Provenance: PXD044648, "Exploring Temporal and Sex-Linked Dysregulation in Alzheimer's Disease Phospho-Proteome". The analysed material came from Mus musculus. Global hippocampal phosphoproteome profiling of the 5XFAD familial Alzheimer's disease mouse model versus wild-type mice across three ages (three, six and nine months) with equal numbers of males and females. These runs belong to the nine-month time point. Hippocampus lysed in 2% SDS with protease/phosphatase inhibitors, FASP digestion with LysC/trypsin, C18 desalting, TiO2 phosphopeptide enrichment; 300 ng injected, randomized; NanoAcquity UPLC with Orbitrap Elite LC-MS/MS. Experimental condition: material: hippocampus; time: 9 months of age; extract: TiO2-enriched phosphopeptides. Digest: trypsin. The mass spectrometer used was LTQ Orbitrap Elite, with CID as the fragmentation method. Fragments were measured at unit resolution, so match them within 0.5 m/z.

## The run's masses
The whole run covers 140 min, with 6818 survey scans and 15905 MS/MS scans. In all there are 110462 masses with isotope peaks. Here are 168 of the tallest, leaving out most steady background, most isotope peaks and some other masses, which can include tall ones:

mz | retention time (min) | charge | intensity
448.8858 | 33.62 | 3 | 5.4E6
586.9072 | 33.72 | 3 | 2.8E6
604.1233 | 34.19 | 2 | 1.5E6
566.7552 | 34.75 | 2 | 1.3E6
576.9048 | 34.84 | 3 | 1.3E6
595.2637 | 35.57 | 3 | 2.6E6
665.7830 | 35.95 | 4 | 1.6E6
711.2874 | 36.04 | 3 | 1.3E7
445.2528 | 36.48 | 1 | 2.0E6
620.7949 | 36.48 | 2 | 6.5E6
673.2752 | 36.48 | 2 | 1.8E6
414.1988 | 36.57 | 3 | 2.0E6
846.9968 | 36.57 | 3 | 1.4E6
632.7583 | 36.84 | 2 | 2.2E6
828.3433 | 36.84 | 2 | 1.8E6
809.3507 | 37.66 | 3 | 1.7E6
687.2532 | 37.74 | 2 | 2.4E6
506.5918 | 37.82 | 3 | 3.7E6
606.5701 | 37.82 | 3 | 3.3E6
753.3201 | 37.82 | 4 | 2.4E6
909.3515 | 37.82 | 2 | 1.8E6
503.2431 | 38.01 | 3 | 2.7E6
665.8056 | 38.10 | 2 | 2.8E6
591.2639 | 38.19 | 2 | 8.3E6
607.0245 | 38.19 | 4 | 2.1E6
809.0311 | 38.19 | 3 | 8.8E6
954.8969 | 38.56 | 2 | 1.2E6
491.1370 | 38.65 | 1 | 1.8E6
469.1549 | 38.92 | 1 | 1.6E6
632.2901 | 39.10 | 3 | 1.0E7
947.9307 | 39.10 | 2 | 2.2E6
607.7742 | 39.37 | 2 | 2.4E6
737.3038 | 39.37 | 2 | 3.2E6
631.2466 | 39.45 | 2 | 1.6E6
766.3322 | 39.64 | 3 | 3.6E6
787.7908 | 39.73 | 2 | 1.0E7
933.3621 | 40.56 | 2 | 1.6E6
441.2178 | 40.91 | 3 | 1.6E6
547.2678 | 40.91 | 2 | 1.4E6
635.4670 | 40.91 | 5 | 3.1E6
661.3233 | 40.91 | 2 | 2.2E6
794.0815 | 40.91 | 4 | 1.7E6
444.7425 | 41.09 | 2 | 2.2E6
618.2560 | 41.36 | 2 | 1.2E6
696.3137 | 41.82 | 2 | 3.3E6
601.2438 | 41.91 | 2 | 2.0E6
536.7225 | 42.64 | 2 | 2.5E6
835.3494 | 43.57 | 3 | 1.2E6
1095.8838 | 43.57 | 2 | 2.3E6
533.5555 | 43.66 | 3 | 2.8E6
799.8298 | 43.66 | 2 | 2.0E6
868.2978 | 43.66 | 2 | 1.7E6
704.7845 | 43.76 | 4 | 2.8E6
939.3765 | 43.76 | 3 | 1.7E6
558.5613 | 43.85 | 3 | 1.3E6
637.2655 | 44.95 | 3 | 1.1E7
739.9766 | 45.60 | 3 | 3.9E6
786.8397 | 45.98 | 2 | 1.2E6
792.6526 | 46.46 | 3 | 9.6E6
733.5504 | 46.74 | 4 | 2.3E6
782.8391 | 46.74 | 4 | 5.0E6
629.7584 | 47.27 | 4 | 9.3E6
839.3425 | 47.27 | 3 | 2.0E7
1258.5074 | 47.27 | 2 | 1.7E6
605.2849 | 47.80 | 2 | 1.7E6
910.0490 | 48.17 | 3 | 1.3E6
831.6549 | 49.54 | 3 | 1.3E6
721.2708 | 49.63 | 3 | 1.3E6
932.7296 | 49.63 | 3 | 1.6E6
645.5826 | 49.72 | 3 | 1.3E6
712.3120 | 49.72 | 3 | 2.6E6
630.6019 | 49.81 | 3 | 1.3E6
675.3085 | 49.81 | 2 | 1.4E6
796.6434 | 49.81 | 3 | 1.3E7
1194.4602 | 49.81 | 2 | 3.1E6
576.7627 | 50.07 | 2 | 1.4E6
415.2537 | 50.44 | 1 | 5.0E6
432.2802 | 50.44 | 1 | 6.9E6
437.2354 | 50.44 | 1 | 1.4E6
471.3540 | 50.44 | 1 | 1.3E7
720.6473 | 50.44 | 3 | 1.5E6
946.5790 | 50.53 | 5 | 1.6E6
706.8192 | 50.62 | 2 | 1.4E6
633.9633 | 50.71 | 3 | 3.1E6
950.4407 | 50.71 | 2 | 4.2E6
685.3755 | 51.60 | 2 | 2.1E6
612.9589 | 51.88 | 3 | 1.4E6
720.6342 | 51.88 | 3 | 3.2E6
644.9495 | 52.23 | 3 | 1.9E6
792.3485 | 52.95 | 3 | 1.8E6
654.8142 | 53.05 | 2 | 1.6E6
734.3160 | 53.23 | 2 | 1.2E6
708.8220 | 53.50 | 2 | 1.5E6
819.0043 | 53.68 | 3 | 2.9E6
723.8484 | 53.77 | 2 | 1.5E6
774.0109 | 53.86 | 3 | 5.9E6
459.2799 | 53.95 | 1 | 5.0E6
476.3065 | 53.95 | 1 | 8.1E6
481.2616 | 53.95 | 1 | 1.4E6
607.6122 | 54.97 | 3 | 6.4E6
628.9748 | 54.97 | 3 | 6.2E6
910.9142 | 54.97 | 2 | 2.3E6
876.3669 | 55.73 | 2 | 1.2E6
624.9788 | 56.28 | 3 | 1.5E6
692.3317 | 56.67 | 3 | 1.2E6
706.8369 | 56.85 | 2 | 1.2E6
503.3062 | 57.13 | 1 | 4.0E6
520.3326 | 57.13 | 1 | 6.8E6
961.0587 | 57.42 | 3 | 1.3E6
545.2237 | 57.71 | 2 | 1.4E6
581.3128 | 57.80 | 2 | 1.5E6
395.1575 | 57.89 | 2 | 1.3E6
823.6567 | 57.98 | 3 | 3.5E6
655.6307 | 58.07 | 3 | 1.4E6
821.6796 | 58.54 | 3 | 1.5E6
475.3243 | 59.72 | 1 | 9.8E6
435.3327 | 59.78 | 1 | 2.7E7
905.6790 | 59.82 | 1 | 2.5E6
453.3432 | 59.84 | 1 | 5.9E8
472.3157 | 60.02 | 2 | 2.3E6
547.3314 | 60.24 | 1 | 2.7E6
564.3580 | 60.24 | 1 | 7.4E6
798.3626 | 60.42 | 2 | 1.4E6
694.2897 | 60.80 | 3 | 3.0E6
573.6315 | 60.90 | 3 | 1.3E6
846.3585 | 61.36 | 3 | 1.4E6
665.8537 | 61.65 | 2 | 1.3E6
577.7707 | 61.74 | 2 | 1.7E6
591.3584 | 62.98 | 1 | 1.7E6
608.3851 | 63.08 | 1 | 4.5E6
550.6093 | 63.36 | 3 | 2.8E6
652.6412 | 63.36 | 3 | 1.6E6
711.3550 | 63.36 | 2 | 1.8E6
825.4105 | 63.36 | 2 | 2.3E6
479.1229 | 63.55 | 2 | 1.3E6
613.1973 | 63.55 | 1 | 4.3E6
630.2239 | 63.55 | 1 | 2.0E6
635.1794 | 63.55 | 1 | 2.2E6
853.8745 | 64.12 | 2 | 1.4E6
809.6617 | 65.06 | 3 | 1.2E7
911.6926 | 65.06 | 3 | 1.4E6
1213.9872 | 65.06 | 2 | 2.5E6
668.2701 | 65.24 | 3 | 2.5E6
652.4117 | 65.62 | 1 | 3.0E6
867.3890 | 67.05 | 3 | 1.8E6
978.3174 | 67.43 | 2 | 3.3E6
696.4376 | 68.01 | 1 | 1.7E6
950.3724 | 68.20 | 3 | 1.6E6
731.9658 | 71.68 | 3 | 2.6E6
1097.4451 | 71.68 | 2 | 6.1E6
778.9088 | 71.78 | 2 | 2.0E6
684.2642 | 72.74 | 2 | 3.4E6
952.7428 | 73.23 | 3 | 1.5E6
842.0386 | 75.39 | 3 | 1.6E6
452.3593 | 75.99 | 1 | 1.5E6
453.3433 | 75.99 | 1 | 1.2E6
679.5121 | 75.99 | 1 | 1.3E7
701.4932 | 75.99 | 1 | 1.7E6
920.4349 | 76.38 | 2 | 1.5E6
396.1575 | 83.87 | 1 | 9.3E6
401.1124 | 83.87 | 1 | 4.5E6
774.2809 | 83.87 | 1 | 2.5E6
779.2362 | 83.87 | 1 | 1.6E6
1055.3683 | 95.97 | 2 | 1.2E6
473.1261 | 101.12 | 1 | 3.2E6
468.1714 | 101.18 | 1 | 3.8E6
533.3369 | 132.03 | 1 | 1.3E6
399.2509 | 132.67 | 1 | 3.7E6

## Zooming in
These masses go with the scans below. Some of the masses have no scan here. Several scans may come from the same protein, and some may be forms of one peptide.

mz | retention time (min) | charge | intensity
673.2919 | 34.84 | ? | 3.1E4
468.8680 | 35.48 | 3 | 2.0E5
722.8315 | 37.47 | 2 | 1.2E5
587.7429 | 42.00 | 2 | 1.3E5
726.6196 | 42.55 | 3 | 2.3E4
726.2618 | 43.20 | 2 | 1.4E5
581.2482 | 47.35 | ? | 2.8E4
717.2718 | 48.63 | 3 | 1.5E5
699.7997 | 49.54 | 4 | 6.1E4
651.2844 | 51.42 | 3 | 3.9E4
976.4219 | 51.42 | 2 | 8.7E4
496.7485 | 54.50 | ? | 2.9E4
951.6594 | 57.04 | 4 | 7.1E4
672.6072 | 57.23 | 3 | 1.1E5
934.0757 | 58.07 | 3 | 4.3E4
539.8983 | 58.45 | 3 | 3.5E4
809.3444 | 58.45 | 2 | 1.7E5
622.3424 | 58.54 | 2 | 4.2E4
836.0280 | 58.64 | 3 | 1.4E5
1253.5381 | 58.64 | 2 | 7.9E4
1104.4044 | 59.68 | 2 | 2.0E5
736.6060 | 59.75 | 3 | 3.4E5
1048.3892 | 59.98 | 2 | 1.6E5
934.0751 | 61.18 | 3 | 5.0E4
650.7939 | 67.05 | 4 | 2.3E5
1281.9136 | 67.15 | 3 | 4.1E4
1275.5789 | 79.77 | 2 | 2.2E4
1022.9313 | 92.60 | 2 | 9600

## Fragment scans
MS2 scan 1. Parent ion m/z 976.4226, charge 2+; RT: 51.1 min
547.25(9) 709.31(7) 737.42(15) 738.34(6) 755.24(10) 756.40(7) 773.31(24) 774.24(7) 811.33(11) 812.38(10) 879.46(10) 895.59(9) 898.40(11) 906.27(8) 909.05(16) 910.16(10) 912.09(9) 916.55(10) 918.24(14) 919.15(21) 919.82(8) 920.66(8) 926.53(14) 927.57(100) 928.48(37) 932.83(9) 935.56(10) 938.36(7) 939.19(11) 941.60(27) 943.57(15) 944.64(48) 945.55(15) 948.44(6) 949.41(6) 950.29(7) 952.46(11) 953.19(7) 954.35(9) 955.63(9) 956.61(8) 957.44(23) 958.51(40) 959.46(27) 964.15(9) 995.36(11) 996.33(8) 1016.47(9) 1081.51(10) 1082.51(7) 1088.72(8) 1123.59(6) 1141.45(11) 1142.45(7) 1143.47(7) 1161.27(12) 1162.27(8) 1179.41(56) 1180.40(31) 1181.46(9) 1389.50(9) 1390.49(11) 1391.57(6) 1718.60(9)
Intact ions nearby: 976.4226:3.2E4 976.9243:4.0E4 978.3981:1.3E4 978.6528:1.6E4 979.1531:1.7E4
Peptide: M(ox)GPSSSPIPSPSPS(ph)PTDSK 0.90; else M(ox)GPSSSPIPSPS(ph)PSPTDSK 0.05
The doubt is over which residue is modified.
Protein: Protein kinase C gamma type (Prkcg, P63318)
Fragment ions (top candidate): 547.25 = y5; 755.24 = b8-H2O; 773.31 = b8; 774.24 = b8 isotope; 811.33 = y7; 898.40 = y8; 927.57 = parent-H3PO4²⁺; 957.44 = b10; 995.36 = y9; 996.33 = y9 isotope; 1081.51 = y11-H3PO4; 1123.59 = b12-H2O; 1141.45 = b12; 1142.45 = b12 isotope; 1179.41 = y11; 1180.40 = y11 isotope; 1389.50 = y13; 1718.60 = b17

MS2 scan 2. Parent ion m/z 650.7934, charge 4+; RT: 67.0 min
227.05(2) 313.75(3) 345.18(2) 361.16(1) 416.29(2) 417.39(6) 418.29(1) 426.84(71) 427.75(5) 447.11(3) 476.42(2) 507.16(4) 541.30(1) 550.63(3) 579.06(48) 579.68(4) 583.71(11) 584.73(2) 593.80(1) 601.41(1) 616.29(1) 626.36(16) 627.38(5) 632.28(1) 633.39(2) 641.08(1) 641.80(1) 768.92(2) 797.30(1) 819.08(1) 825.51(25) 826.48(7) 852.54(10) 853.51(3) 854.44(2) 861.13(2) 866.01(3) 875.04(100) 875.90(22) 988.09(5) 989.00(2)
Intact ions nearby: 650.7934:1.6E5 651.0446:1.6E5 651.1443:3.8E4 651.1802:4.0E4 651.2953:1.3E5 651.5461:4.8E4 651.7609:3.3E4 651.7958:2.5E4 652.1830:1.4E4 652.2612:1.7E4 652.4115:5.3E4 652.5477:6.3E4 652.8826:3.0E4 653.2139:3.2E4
Peptide: KGS(ph)S(ph)EESVDEDRGLVPEPLPTAK 0.30; else KGSS(ph)EES(ph)VDEDRGLVPEPLPTAK 0.30; else KGS(ph)SEES(ph)VDEDRGLVPEPLPTAK 0.30
The doubt is over which residue is modified.
Protein: Ankyrin-2 (Ank2, Q8C8R3)
Fragment ions (top candidate): 313.75 = y6²⁺; 426.84 = y12³⁺ or y8²⁺; 476.42 = y9²⁺; 579.68 = y16³⁺; 583.71 = b15³⁺ or b16-H3PO4³⁺; 626.36 = y6; 627.38 = y6 isotope; 825.51 = b14²⁺; 852.54 = y8; 853.51 = y8 isotope; 866.01 = b15-H2O²⁺; 875.04 = b15²⁺

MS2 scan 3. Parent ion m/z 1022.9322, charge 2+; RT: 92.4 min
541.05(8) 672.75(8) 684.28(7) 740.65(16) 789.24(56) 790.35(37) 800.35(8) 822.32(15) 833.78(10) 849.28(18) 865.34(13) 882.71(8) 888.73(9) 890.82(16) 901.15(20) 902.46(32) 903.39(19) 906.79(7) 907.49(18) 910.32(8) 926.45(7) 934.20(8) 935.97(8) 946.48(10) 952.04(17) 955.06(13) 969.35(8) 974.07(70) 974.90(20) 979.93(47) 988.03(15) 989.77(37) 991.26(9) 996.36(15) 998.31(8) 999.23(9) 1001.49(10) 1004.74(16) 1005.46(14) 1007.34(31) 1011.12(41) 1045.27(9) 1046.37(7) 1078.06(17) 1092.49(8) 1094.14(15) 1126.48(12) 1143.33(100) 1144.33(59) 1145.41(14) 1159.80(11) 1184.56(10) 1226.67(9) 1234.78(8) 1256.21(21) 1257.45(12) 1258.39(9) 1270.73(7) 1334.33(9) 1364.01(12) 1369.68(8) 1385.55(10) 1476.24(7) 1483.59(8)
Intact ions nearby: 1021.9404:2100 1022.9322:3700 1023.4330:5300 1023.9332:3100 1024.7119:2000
Peptide: (ac)-MQEMNLLPT(ph)PES(ph)PVTR 0.95; else (ac)-MQEMNLLPT(ph)PESPVT(ph)R 0.05
The doubt is over which residue is modified.
Protein: 26S proteasome regulatory subunit 6A (Psmc3, O88685)
Fragment ions (top candidate): 789.24 = b6; 790.35 = b6 isotope; 865.34 = y7; 902.46 = b7; 903.39 = b7 isotope; 974.07 = parent-H3PO4²⁺; 999.23 = b8; 1045.27 = y9-H3PO4; 1143.33 = y9; 1144.33 = y9 isotope; 1256.21 = y10; 1369.68 = y11; 1385.55 = y12-H3PO4; 1483.59 = y12

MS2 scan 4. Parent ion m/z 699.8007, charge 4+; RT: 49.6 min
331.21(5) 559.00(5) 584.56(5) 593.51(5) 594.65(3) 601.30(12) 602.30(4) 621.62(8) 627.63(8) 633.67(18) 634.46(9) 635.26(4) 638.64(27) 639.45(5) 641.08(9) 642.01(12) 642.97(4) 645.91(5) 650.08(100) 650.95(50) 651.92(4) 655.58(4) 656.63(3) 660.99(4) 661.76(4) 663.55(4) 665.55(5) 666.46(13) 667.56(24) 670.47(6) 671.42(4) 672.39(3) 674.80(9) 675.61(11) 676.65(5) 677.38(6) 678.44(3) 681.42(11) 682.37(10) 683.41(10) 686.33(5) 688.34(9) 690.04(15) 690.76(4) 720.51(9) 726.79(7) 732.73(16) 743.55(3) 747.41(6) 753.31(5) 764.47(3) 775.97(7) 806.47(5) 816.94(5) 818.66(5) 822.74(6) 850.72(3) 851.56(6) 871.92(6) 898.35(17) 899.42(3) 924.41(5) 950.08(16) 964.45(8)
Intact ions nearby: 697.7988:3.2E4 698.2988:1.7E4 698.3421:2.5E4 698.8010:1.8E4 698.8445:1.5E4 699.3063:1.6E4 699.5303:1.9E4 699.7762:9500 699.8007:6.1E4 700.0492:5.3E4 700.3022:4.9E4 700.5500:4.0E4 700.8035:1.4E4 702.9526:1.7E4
Peptide: EAAEAEPAEPSS(ph)PAAEAEGASASSTSSPK 0.25; else EAAEAEPAEPS(ph)SPAAEAEGASASSTSSPK 0.05; else EAAEAEPAEPSSPAAEAEGASASSTSS(ph)PK 0.05; else EAAEAEPAEPSSPAAEAEGASASSTS(ph)SPK 0.05
The doubt is over which residue is modified.
Protein: Myristoylated alanine-rich C-kinase substrate (Marcks, P26645), if the peptide is right
Fragment ions (top candidate): 331.21 = y3; 601.30 = b6; 602.30 = b6 isotope; 675.61 = parent-H3PO4⁴⁺; 764.47 = y8; 898.35 = b9; 899.42 = b9 isotope; 950.08 = y20²⁺; 964.45 = b20-H2O²⁺

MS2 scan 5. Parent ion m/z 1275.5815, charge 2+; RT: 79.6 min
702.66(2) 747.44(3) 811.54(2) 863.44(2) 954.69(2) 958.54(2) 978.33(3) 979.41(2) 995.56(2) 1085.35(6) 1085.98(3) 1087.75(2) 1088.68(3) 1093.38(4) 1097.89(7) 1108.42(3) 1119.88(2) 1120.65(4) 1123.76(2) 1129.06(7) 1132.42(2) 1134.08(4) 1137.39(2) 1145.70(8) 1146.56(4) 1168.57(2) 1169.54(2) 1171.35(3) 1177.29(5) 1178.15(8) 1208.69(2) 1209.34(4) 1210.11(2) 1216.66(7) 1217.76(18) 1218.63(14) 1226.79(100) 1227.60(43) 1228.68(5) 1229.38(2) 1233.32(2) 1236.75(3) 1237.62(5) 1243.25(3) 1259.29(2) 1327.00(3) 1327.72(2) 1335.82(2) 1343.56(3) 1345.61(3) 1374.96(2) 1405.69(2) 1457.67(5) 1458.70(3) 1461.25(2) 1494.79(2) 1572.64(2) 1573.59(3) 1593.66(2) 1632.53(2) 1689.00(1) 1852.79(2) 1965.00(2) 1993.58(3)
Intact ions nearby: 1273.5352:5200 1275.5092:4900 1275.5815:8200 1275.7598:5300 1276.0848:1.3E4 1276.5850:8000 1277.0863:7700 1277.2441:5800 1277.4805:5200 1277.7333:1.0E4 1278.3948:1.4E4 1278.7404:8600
Peptide: VPSPVS(ph)SEDDLQEEEQLEQAIK 0.55; else VPSPVSS(ph)EDDLQEEEQLEQAIK 0.35; else VPS(ph)PVSSEDDLQEEEQLEQAIK 0.05
The doubt is over which residue is modified.
Protein: Secretogranin-2 (Scg2, Q03517)
Fragment ions (top candidate): 958.54 = y8; 978.33 = b9; 979.41 = b9 isotope; 995.56 = b10-H3PO4; 1093.38 = b10; 1108.42 = b11-H3PO4; 1134.08 = y19²⁺; 1216.66 = y10; 1226.79 = parent-H3PO4²⁺; 1236.75 = b12-H3PO4; 1457.67 = y12; 1458.70 = y12 isotope; 1494.79 = b14-H3PO4

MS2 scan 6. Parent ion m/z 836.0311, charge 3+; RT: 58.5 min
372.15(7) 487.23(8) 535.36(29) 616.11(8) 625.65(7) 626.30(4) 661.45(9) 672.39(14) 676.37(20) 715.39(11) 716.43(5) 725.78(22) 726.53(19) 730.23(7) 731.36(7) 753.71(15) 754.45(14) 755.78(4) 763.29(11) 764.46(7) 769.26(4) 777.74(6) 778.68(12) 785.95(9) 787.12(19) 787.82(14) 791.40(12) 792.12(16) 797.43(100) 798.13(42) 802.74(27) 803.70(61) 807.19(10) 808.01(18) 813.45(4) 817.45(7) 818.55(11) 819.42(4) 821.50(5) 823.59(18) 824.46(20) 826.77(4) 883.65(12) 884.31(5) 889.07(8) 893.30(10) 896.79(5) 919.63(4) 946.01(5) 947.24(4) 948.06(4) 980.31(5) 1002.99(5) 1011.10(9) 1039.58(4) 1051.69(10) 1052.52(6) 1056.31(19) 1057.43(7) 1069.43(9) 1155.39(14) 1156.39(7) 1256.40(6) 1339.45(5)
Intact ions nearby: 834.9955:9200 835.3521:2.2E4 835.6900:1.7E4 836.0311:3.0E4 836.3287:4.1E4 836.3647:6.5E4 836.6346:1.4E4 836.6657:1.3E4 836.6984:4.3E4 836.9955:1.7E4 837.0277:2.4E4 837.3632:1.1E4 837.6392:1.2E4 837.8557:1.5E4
Peptide: TQDQQEYYVTT(ph)PGAEVEDPQK 0.85; else TQDQQEYYVT(ph)TPGAEVEDPQK 0.05
The doubt is over which residue is modified.
Protein: Ankyrin-2 (Ank2, Q8C8R3)
Fragment ions (top candidate): 372.15 = y3; 487.23 = y4; 535.36 = y10²⁺; 616.11 = y5; 625.65 = y11²⁺; 676.37 = y12²⁺; 715.39 = y6; 716.43 = y6 isotope; 725.78 = y13²⁺; 730.23 = b6; 798.13 = y14-H2O²⁺; 803.70 = parent-H3PO4³⁺; 807.19 = y14²⁺; 889.07 = y15²⁺; 893.30 = b7; 946.01 = b16²⁺; 1056.31 = b8; 1057.43 = b8 isotope; 1069.43 = y10; 1155.39 = b9; 1156.39 = b9 isotope; 1256.40 = b10; 1339.45 = b11-H3PO4

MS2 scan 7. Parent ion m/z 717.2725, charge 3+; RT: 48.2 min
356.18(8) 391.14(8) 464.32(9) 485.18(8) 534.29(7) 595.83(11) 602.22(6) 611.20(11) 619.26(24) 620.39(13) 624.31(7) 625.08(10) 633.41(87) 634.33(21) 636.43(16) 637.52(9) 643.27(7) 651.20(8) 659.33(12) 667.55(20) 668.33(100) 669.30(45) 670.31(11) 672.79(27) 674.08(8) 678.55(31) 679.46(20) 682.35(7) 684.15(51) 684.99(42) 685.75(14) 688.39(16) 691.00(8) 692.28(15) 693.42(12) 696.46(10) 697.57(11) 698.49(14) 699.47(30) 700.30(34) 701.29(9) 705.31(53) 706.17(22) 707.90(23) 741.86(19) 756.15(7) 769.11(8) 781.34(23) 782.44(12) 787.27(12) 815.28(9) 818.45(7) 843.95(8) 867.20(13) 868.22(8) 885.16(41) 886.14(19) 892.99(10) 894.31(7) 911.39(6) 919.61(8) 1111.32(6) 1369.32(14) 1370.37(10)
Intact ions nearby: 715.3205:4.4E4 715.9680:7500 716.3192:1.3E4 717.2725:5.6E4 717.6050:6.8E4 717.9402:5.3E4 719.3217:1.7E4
Peptide: ESES(ph)DQEPEEEIGM(ox)TSEK 0.50; else ES(ph)ESDQEPEEEIGM(ox)TSEK 0.40
The doubt is over which residue is modified.
Protein: Ankyrin-2 (Ank2, Q8C8R3)
Fragment ions (top candidate): 391.14 = y7²⁺; 464.32 = y4; 611.20 = y5; 624.31 = y11-H2O²⁺; 633.41 = y11²⁺; 636.43 = b11-H3PO4²⁺; 651.20 = y6-NH3; 668.33 = y6; 669.30 = y6 isotope; 684.15 = parent-H3PO4³⁺; 741.86 = b12²⁺; 756.15 = b6; 781.34 = y7; 782.44 = y7 isotope; 787.27 = b7-H3PO4; 843.95 = b14²⁺; 867.20 = b7-H2O; 885.16 = b7; 886.14 = b7 isotope; 1111.32 = b9; 1369.32 = b11; 1370.37 = b11 isotope

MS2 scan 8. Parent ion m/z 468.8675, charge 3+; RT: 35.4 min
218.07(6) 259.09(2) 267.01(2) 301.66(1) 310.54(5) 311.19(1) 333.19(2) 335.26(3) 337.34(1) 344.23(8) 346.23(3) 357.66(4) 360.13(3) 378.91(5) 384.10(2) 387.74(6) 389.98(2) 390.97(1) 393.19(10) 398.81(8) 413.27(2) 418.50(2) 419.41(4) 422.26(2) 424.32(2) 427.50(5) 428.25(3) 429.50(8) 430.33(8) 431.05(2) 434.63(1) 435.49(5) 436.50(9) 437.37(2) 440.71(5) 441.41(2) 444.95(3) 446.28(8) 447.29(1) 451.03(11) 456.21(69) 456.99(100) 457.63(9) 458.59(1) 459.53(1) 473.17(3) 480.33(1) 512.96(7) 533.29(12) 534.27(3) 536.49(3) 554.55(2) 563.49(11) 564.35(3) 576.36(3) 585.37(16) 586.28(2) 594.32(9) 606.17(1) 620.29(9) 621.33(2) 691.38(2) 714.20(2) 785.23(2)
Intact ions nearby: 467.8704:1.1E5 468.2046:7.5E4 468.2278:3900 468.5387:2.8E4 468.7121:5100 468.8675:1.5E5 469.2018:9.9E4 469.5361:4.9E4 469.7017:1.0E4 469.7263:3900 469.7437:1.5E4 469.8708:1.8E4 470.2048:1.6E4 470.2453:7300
Peptide: S(ph)KSESDASSLDAK 0.55; else SKS(ph)ESDASSLDAK 0.40; else SKSES(ph)DASSLDAK 0.05
The doubt is over which residue is modified.
Protein: Ankyrin-2 (Ank2, Q8C8R3)
Fragment ions (top candidate): 218.07 = y2; 333.19 = y3; 344.23 = b7-H3PO4²⁺; 346.23 = y7²⁺; 357.66 = b6²⁺; 387.74 = b8-H3PO4²⁺; 393.19 = b7²⁺; 446.28 = y4; 447.29 = y4 isotope; 533.29 = y5; 534.27 = y5 isotope; 585.37 = b11-H2O²⁺; 594.32 = b11²⁺; 620.29 = y6; 621.33 = y6 isotope; 785.23 = b7

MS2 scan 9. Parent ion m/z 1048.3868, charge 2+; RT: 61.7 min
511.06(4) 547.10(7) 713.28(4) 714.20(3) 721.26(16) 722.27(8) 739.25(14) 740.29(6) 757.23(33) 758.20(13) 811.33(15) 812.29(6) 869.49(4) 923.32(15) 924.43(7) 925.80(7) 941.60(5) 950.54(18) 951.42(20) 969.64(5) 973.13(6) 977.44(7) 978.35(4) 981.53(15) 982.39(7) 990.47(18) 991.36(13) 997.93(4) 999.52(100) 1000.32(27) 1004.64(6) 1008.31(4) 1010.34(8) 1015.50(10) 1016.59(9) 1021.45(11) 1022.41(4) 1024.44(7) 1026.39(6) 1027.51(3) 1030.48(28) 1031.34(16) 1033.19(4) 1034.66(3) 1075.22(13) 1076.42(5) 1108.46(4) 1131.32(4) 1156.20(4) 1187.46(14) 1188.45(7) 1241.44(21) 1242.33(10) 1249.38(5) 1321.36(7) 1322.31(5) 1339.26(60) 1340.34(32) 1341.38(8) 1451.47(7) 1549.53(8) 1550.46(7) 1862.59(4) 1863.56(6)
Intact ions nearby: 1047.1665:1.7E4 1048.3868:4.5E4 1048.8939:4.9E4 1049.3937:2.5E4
Peptide: MGPSSSPIPS(ph)PS(ph)PS(ph)PTDSK 0.75; else MGPSSSPIPS(ph)PS(ph)PSPTDS(ph)K 0.10; else MGPSSSPIPS(ph)PS(ph)PSPT(ph)DSK 0.10
The doubt is over which residue is modified.
Protein: Protein kinase C gamma type (Prkcg, P63318)
Fragment ions (top candidate): 713.28 = y7-H3PO4; 739.25 = b8-H2O; 740.29 = b8-H2O isotope; 757.23 = b8; 758.20 = b8 isotope; 811.33 = y7; 812.29 = y7 isotope; 923.32 = b10-H3PO4; 924.43 = b10-H3PO4 isotope; 977.44 = y9-H3PO4; 999.52 = parent-H3PO4²⁺; 1021.45 = b10; 1022.41 = b10 isotope; 1075.22 = y9; 1187.46 = b12-H3PO4; 1188.45 = b12-H3PO4 isotope; 1241.44 = y11-H3PO4; 1321.36 = y11-H2O; 1339.26 = y11; 1340.34 = y11 isotope; 1549.53 = y13 or b14; 1862.59 = b17

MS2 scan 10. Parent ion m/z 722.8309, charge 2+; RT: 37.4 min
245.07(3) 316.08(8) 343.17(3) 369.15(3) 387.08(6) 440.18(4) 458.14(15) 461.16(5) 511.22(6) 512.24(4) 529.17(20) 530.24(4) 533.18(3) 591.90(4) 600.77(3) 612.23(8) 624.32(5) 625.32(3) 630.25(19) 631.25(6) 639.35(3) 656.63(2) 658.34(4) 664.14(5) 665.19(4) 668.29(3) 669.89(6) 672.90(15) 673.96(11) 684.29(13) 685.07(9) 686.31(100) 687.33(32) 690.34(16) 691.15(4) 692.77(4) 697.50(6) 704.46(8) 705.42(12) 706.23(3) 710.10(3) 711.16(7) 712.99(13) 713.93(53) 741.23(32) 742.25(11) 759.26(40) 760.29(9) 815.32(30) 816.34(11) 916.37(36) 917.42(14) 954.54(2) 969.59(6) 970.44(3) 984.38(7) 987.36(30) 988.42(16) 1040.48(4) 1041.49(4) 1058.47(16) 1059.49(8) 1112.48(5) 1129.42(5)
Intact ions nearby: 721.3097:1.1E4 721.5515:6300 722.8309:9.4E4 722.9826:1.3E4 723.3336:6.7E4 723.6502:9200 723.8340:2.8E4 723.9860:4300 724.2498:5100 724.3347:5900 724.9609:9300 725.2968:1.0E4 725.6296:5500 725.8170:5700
Peptide: DEAAAATEPGAGAADK 0.99
Protein: Myristoylated alanine-rich C-kinase substrate (Marcks, P26645)
Fragment ions: 316.08 = b3; 369.15 = b4-H2O; 387.08 = b4; 440.18 = b5-H2O; 458.14 = b5; 461.16 = y5; 511.22 = b6-H2O; 529.17 = b6; 530.24 = b6 isotope; 600.77 = y14²⁺; 612.23 = b7-H2O; 630.25 = b7; 631.25 = b7 isotope; 668.29 = y8-H2O; 686.31 = y8; 687.33 = y8 isotope; 713.93 = parent-H2O²⁺; 741.23 = b8-H2O; 742.25 = b8-H2O isotope; 759.26 = b8; 760.29 = b8 isotope; 815.32 = y9; 816.34 = y9 isotope; 916.37 = y10; 917.42 = y10 isotope; 984.38 = b11; 987.36 = y11; 988.42 = y11 isotope; 1040.48 = y12-H2O; 1058.47 = y12; 1059.49 = y12 isotope; 1129.42 = y13

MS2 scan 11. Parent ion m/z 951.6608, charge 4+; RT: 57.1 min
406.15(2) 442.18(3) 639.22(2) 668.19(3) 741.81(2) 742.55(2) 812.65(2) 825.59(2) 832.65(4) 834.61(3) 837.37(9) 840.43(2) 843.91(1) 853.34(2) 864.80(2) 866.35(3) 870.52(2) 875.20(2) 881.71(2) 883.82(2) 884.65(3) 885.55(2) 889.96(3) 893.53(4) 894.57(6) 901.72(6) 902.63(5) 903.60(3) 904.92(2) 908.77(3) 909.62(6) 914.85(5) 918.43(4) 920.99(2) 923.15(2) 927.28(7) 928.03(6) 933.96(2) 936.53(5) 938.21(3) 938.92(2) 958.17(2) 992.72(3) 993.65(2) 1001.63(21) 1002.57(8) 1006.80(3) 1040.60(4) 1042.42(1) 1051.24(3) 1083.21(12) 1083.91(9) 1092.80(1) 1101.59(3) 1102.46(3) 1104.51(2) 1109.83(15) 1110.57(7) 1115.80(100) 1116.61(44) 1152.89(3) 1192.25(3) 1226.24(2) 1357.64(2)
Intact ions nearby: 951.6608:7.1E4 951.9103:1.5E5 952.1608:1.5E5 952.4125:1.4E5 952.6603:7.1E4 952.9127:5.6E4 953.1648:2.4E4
Peptide: ETTQPETC(cam)DGHGC(cam)ETVSPSNSATPVSLGVQS(ph)PEHK 0.25; else ETTQPETC(cam)DGHGC(cam)ETVSPSNSAT(ph)PVSLGVQSPEHK 0.20; else ETTQPETC(cam)DGHGC(cam)ETVS(ph)PSNSATPVSLGVQSPEHK 0.10; else ETTQPETC(cam)DGHGC(cam)ETVSPS(ph)NSATPVSLGVQSPEHK 0.10
The doubt is over which residue is modified.
Protein: Ankyrin-2 (Ank2, Q8C8R3), if the peptide is right
Fragment ions (top candidate): 442.18 = b4-H2O; 1001.63 = y19²⁺; 1051.24 = y20²⁺; 1083.21 = y30³⁺ or y31-H3PO4³⁺; 1109.83 = y31-H2O³⁺ or y31-NH3³⁺; 1115.80 = y31³⁺

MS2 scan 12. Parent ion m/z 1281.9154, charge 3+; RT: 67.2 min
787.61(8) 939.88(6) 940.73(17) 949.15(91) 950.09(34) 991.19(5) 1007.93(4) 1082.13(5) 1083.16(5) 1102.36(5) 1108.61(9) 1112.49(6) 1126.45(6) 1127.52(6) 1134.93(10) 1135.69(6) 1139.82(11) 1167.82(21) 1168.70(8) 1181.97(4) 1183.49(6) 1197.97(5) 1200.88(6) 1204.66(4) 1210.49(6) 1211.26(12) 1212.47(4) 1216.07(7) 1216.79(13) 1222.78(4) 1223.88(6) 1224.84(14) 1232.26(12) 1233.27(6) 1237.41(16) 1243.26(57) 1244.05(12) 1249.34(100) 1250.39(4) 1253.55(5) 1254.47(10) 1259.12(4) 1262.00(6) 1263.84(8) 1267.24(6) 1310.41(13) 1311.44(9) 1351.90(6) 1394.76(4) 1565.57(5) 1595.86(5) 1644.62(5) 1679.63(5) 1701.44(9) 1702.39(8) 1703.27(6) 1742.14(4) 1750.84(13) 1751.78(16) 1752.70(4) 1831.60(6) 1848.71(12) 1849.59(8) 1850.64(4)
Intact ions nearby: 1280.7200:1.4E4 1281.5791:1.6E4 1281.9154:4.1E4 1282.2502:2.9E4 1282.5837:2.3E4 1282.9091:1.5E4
Peptide: ATAVPDS(ph)LC(cam)KTPEDISTPPEGTKPC(cam)LQT(ph)PVTSER selected as M+1 0.20; else ATAVPDSLC(cam)KT(ph)PEDISTPPEGTKPC(cam)LQT(ph)PVTSER selected as M+1 0.15; else ATAVPDS(ph)LC(cam)KTPEDISTPPEGTKPC(cam)LQTPVTS(ph)ER selected as M+1 0.10; else ATAVPDS(ph)LC(cam)KTPEDIST(ph)PPEGTKPC(cam)LQTPVTSER selected as M+1 0.10
The doubt is over which residue is modified.
Protein: Ankyrin-2 (Ank2, Q8C8R3), if the peptide is right
Fragment ions (top candidate): 939.88 = y17-H3PO4²⁺; 940.73 = y16²⁺; 1083.16 = y19²⁺; 1126.45 = b11-H3PO4; 1139.82 = y20²⁺; 1167.82 = y30³⁺; 1249.34 = parent-H3PO4³⁺; 1310.41 = y23²⁺; 1565.57 = b14; 1595.86 = y28-H3PO4²⁺; 1750.84 = y30²⁺; 1848.71 = b17-H2O; 1849.59 = b17-H2O isotope

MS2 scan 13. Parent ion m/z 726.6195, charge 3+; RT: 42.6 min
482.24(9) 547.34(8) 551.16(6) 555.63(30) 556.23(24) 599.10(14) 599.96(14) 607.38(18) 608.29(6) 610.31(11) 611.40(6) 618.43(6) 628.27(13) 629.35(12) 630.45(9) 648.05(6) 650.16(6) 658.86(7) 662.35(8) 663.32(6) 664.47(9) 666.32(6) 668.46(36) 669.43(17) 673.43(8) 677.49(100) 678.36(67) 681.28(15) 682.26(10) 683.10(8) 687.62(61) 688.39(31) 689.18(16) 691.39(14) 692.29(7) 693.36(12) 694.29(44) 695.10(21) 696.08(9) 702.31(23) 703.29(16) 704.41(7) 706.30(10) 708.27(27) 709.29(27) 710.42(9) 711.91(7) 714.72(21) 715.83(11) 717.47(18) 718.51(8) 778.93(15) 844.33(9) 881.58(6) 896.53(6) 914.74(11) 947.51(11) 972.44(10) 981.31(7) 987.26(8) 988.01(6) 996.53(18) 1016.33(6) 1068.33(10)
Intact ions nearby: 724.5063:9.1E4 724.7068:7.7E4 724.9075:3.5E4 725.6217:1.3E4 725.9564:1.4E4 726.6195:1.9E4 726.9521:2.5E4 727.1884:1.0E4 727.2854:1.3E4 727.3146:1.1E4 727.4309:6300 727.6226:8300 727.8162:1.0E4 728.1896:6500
Peptide: SVYSGQDDESPES(ph)SPEEQK 0.35; else SVYSGQDDESPESS(ph)PEEQK 0.30; else SVYSGQDDES(ph)PESSPEEQK 0.15
The doubt is over which residue is modified.
Protein: Ankyrin-2 (Ank2, Q8C8R3)
Fragment ions (top candidate): 555.63 = y9²⁺; 599.10 = y10²⁺; 648.05 = b12²⁺; 694.29 = parent-H3PO4³⁺; 717.47 = y6; 718.51 = y6 isotope; 778.93 = y13²⁺; 914.74 = y16²⁺; 947.51 = y17-H3PO4²⁺; 981.31 = b9; 996.53 = y17²⁺; 1016.33 = b18²⁺; 1068.33 = b10

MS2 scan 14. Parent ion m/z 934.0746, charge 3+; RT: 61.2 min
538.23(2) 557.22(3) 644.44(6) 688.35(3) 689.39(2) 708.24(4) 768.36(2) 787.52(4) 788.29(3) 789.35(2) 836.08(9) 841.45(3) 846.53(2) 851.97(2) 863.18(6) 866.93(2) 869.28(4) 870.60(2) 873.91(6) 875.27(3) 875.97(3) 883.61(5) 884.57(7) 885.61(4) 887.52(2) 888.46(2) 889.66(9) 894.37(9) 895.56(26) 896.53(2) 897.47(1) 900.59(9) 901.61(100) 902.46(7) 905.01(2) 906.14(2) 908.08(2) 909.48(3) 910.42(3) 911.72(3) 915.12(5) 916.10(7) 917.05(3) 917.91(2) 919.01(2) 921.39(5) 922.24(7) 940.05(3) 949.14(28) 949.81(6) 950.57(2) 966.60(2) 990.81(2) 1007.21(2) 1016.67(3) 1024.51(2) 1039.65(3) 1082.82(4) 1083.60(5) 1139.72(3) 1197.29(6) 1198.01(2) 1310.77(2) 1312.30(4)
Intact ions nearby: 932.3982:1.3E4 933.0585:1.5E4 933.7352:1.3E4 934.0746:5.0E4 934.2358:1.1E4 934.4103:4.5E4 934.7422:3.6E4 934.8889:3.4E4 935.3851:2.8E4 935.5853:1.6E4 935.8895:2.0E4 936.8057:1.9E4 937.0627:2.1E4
Peptide: T(ph)PEDIST(ph)PPEGTKPC(cam)LQTPVTSER 0.80; else T(ph)PEDIS(ph)TPPEGTKPC(cam)LQTPVTSER 0.15
The doubt is over which residue is modified.
Protein: Ankyrin-2 (Ank2, Q8C8R3)
Fragment ions (top candidate): 688.35 = y6; 689.39 = y6 isotope; 787.52 = y14²⁺; 900.59 = y16²⁺; 901.61 = parent-H3PO4³⁺; 949.14 = y17²⁺; 1039.65 = y18²⁺; 1139.72 = y20²⁺

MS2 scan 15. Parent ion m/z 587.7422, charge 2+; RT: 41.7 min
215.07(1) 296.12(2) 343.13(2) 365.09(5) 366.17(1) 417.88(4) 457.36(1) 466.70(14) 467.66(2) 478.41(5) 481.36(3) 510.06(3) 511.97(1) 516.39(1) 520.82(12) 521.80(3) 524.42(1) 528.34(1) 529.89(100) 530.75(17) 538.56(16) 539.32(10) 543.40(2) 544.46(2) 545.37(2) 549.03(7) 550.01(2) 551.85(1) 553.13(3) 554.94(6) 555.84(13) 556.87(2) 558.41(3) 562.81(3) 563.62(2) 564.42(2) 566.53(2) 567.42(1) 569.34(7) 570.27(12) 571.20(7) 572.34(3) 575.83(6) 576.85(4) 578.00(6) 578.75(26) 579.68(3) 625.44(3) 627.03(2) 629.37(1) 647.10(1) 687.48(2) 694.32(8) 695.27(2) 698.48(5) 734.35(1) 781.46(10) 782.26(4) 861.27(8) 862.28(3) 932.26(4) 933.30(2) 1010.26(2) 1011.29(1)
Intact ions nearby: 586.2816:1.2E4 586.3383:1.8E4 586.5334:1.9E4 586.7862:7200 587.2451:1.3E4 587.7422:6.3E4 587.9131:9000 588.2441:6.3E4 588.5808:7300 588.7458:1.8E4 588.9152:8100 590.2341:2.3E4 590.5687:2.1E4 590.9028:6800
Peptide: EIAS(ph)PSS(ph)PVK 0.95
Protein: Ankyrin-2 (Ank2, Q8C8R3)
Fragment ions: 343.13 = y3; 417.88 = y8-H3PO4²⁺; 466.70 = y8²⁺; 510.06 = y4; 538.56 = parent-H3PO4²⁺; 578.00 = b5; 578.75 = parent-H2O²⁺; 694.32 = y6; 695.27 = y6 isotope; 861.27 = y7; 862.28 = y7 isotope; 932.26 = y8; 933.30 = y8 isotope

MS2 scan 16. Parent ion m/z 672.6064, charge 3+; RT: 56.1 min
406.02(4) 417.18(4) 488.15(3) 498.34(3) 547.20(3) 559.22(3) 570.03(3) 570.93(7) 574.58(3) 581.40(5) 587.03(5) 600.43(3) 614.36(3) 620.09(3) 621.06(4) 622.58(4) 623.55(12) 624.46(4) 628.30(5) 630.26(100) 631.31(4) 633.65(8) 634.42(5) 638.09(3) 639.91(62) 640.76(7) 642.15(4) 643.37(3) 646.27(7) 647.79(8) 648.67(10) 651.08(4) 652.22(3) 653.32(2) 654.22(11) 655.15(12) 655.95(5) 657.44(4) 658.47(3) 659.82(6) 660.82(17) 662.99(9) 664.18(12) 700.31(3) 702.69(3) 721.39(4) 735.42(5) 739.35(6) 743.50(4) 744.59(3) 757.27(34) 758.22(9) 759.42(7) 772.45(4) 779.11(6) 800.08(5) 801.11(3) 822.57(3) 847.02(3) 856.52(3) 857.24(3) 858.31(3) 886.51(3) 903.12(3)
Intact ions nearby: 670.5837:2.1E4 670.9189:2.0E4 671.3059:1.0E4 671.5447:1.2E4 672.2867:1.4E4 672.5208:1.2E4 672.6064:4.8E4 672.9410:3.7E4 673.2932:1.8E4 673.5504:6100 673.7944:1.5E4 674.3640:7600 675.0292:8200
Peptide: MGPSSSPIPS(ph)PSPSPTDS(ph)K 0.30; else MGPSSSPIPS(ph)PS(ph)PSPTDSK 0.30; else MGPSSSPIPS(ph)PSPS(ph)PTDSK 0.20; else MGPSSSPIPS(ph)PSPSPT(ph)DSK 0.10
The doubt is over which residue is modified.
Protein: Protein kinase C gamma type (Prkcg, P63318)
Fragment ions (top candidate): 547.20 = b6; 630.26 = y11²⁺; 639.91 = parent-H3PO4³⁺; 757.27 = b8; 758.22 = b8 isotope

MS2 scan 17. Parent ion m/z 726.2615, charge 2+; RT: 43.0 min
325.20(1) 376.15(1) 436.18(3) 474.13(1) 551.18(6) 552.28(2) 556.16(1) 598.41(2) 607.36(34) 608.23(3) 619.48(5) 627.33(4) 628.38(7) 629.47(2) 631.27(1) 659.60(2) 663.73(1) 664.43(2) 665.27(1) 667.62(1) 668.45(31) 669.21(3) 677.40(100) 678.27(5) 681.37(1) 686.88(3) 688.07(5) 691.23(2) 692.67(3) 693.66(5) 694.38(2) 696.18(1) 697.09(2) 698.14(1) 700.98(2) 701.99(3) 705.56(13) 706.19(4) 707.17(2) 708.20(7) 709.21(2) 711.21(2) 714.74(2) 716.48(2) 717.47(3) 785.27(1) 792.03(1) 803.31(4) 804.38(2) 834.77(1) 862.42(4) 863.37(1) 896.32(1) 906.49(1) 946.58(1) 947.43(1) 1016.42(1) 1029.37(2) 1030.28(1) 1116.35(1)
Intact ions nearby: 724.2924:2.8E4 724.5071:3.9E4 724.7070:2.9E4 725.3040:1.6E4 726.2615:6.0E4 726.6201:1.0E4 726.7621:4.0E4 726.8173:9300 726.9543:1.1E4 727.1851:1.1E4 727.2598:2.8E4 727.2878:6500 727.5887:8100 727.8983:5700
Peptide: S(ph)APSS(ph)PTLDC(cam)EK 0.95
Protein: Nuclear distribution protein nudE-like 1 (Ndel1, Q9ERR1)
Fragment ions: 325.20 = b4-H3PO4; 436.18 = y3; 551.18 = y4; 552.28 = y4 isotope; 607.36 = y10²⁺; 677.40 = parent-H3PO4²⁺; 717.47 = parent-H2O²⁺; 803.31 = b8-H3PO4; 804.38 = b8-H3PO4 isotope; 862.42 = y7; 863.37 = y7 isotope; 1029.37 = y8; 1030.28 = y8 isotope

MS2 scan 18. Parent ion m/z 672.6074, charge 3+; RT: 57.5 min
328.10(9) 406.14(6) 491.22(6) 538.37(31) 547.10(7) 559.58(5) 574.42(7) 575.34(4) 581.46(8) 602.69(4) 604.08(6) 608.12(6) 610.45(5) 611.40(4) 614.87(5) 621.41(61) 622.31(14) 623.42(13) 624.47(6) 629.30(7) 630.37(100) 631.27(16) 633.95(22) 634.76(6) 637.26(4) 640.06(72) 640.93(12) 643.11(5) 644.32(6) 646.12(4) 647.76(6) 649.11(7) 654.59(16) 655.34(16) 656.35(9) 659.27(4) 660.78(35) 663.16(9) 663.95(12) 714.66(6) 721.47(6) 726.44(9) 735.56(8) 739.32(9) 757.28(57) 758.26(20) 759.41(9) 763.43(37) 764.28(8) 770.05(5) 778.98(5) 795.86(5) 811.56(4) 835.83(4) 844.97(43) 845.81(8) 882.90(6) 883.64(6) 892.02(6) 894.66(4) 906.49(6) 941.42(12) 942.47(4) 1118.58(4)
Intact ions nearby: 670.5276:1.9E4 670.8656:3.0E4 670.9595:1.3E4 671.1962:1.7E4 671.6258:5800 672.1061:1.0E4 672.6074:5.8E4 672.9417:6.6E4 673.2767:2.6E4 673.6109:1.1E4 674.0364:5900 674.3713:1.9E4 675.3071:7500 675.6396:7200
Peptide: MGPSSSPIPSPS(ph)PS(ph)PTDSK 0.40; else MGPSSSPIPSPS(ph)PSPTDS(ph)K 0.15; else MGPSSSPIPS(ph)PSPS(ph)PTDSK 0.15; else MGPSSSPIPSPS(ph)PSPT(ph)DSK 0.10
The doubt is over which residue is modified.
Protein: Protein kinase C gamma type (Prkcg, P63318)
Fragment ions (top candidate): 538.37 = y9²⁺; 621.41 = y11-H2O²⁺; 630.37 = y11²⁺; 640.06 = parent-H3PO4³⁺; 644.32 = b7; 726.44 = b14-H2O²⁺ or y13-H2O²⁺; 739.32 = b8-H2O; 757.28 = b8; 758.26 = b8 isotope; 778.98 = y14²⁺; 892.02 = b17²⁺; 941.42 = b10; 942.47 = b10 isotope

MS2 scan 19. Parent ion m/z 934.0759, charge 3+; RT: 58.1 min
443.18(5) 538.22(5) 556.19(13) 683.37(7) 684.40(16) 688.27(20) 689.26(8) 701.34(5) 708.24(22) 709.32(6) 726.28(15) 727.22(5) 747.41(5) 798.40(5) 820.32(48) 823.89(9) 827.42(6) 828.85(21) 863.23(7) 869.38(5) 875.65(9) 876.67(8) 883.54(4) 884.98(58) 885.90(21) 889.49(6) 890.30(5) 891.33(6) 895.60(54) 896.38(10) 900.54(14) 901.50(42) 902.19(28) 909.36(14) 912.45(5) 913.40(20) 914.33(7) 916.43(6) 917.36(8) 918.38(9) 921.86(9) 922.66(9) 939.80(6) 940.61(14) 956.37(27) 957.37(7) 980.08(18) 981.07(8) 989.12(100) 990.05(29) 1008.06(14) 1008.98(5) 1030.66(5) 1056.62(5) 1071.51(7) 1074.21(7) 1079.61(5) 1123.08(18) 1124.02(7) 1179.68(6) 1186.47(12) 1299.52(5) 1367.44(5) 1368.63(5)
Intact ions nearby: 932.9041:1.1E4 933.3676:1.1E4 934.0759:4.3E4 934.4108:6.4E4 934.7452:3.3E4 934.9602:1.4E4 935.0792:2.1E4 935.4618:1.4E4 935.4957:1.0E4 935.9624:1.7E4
Peptide: TPEDIST(ph)PPEGTKPC(cam)LQT(ph)PVTSER 0.60; else TPEDIS(ph)TPPEGTKPC(cam)LQT(ph)PVTSER 0.15; else TPEDIST(ph)PPEGT(ph)KPC(cam)LQTPVTSER 0.10
The doubt is over which residue is modified.
Protein: Ankyrin-2 (Ank2, Q8C8R3)
Fragment ions (top candidate): 443.18 = b4; 538.22 = b5-H2O; 556.19 = b5; 684.40 = y11²⁺; 688.27 = y6; 689.26 = y6 isotope; 708.24 = b13-H2O²⁺; 726.28 = b7-H3PO4; 727.22 = b7-H3PO4 isotope; 827.42 = y14²⁺; 869.38 = y7; 900.54 = y23³⁺; 901.50 = parent-H3PO4³⁺; 917.36 = b17-H3PO4²⁺; 940.61 = y16²⁺; 980.08 = y17-H2O²⁺; 989.12 = y17²⁺; 1008.06 = b18-H3PO4²⁺; 1030.66 = y18-H3PO4²⁺; 1056.62 = b19-H3PO4²⁺; 1074.21 = y19-H3PO4²⁺; 1079.61 = y18²⁺; 1123.08 = y19²⁺; 1179.68 = y20²⁺; 1186.47 = b11-H2O; 1367.44 = y11; 1368.63 = y11 isotope

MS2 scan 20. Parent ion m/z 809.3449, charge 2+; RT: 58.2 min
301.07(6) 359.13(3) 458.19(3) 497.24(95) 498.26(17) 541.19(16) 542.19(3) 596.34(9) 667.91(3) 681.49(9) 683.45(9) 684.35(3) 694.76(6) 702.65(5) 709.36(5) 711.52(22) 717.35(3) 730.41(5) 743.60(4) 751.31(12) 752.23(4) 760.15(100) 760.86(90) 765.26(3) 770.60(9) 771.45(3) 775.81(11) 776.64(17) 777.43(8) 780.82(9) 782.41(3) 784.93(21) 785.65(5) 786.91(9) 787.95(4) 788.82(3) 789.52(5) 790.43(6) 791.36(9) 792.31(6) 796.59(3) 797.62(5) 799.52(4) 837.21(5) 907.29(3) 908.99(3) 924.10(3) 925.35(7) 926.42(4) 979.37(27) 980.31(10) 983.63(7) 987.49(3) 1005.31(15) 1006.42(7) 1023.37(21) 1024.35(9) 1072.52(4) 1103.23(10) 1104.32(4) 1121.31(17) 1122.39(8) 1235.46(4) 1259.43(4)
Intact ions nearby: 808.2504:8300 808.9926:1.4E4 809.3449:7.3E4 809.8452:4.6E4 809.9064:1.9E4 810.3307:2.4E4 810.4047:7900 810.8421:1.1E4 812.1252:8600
Peptide: SAAES(ph)IS(ph)ESVPVGPK 0.95
Protein: Ubiquitin carboxyl-terminal hydrolase 5 (Usp5, P56399)
Fragment ions: 301.07 = y3; 359.13 = b4; 497.24 = y5; 498.26 = y5 isotope; 541.19 = b6-H3PO4; 542.19 = b6-H3PO4 isotope; 596.34 = y6; 681.49 = y13-H3PO4²⁺; 683.45 = y7; 684.35 = y7 isotope; 694.76 = y12²⁺; 730.41 = y13²⁺; 760.15 = parent-H3PO4²⁺; 837.21 = b8-H3PO4; 907.29 = a8; 979.37 = y9; 980.31 = y9 isotope; 1023.37 = b10-H3PO4; 1024.35 = b10-H3PO4 isotope; 1103.23 = b10-H2O; 1104.32 = b10-H2O isotope; 1121.31 = b10; 1122.39 = b10 isotope; 1259.43 = y11

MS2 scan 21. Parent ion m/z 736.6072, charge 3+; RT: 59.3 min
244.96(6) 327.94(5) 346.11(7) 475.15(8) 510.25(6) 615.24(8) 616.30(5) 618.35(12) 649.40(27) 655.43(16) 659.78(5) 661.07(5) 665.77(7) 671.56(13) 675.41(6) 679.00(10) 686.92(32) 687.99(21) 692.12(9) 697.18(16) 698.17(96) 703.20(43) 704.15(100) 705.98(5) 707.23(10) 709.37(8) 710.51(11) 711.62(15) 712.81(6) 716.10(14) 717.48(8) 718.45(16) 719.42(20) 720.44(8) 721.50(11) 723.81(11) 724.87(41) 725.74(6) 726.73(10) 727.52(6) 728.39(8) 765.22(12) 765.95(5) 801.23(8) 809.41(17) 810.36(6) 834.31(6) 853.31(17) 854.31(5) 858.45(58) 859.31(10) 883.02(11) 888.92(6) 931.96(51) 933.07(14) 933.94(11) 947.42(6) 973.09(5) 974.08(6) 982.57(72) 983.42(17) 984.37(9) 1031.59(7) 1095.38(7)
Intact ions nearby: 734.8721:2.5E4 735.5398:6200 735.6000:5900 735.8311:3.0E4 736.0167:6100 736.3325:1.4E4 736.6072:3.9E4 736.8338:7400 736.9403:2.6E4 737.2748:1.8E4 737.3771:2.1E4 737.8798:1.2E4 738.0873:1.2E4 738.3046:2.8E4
Peptide: DETFGEYRS(ph)LES(ph)DNEEK 0.85
Protein: Neural cell adhesion molecule L1 (L1cam, P11627)
Fragment ions: 244.96 = b2; 346.11 = b3; 475.15 = b4-H2O; 655.43 = b11-H3PO4²⁺ or y15³⁺; 698.17 = y16³⁺; 703.20 = y6-H3PO4; 704.15 = parent-H3PO4³⁺; 765.22 = y11²⁺; 801.23 = y6; 809.41 = y13-H3PO4²⁺; 853.31 = b14-H3PO4²⁺; 858.45 = y13²⁺; 883.02 = y14-H3PO4²⁺; 931.96 = y14²⁺; 982.57 = y15²⁺ or b16-H3PO4²⁺; 1031.59 = b16²⁺

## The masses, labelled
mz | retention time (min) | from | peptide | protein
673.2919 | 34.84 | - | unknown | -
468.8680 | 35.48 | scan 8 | S(ph)KSESDASSLDAK (site uncertain) | Ank2
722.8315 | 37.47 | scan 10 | DEAAAATEPGAGAADK | Marcks
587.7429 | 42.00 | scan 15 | EIAS(ph)PSS(ph)PVK | Ank2
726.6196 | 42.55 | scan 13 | SVYSGQDDESPES(ph)SPEEQK (site uncertain) | Ank2
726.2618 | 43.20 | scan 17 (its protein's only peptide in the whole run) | S(ph)APSS(ph)PTLDC(cam)EK | Ndel1 (rests on one peptide)
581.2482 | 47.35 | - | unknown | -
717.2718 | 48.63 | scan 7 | ESES(ph)DQEPEEEIGM(ox)TSEK (site uncertain) | Ank2
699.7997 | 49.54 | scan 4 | EAAEAEPAEPSS(ph)PAAEAEGASASSTSSPK (only a guess) | Marcks, if the peptide is right
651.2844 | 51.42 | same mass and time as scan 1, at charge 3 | M(ox)GPSSSPIPSPSPS(ph)PTDSK (site uncertain) | Prkcg
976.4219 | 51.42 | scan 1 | M(ox)GPSSSPIPSPSPS(ph)PTDSK (site uncertain) | Prkcg
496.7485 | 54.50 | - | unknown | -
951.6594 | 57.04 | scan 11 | ETTQPETC(cam)DGHGC(cam)ETVSPSNSATPVSLGVQS(ph)PEHK (only a guess) | Ank2, if the peptide is right
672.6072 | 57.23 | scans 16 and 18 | MGPSSSPIPSPS(ph)PS(ph)PTDSK (site uncertain) | Prkcg
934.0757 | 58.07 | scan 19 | TPEDIST(ph)PPEGTKPC(cam)LQT(ph)PVTSER (site uncertain) | Ank2
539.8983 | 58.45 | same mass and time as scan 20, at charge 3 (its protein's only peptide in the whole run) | SAAES(ph)IS(ph)ESVPVGPK | Usp5 (rests on one peptide)
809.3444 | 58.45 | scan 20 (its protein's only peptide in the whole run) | SAAES(ph)IS(ph)ESVPVGPK | Usp5 (rests on one peptide)
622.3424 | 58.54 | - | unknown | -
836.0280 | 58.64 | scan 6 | TQDQQEYYVTT(ph)PGAEVEDPQK (site uncertain) | Ank2
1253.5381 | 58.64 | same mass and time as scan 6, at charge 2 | TQDQQEYYVTT(ph)PGAEVEDPQK (site uncertain) | Ank2
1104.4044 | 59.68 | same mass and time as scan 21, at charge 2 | DETFGEYRS(ph)LES(ph)DNEEK | L1cam
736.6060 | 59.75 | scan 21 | DETFGEYRS(ph)LES(ph)DNEEK | L1cam
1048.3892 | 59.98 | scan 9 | MGPSSSPIPS(ph)PS(ph)PS(ph)PTDSK (site uncertain) | Prkcg
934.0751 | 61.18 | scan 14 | T(ph)PEDIST(ph)PPEGTKPC(cam)LQTPVTSER (site uncertain) | Ank2
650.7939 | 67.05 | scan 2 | KGS(ph)S(ph)EESVDEDRGLVPEPLPTAK (site uncertain) | Ank2
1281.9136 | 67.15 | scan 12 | ATAVPDS(ph)LC(cam)KTPEDISTPPEGTKPC(cam)LQT(ph)PVTSER selected as M+1 (only a guess) | Ank2, if the peptide is right
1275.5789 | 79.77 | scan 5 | VPSPVS(ph)SEDDLQEEEQLEQAIK (site uncertain) | Scg2
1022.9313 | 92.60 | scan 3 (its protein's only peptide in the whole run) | (ac)-MQEMNLLPT(ph)PES(ph)PVTR (site uncertain) | Psmc3 (rests on one peptide)

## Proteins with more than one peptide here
- Scans 2, 6, 7, 8, 13, 14, 15 and 19: 7 peptides of Ankyrin-2 (Ank2, Q8C8R3). These scans cover residues 1425-1442, 1697-1719, 2821-2830, 3217-3235, 3341-3353, 3708-3728 and 3739-3762 of its 3898 residues. Scans 11 and 12 may belong here too.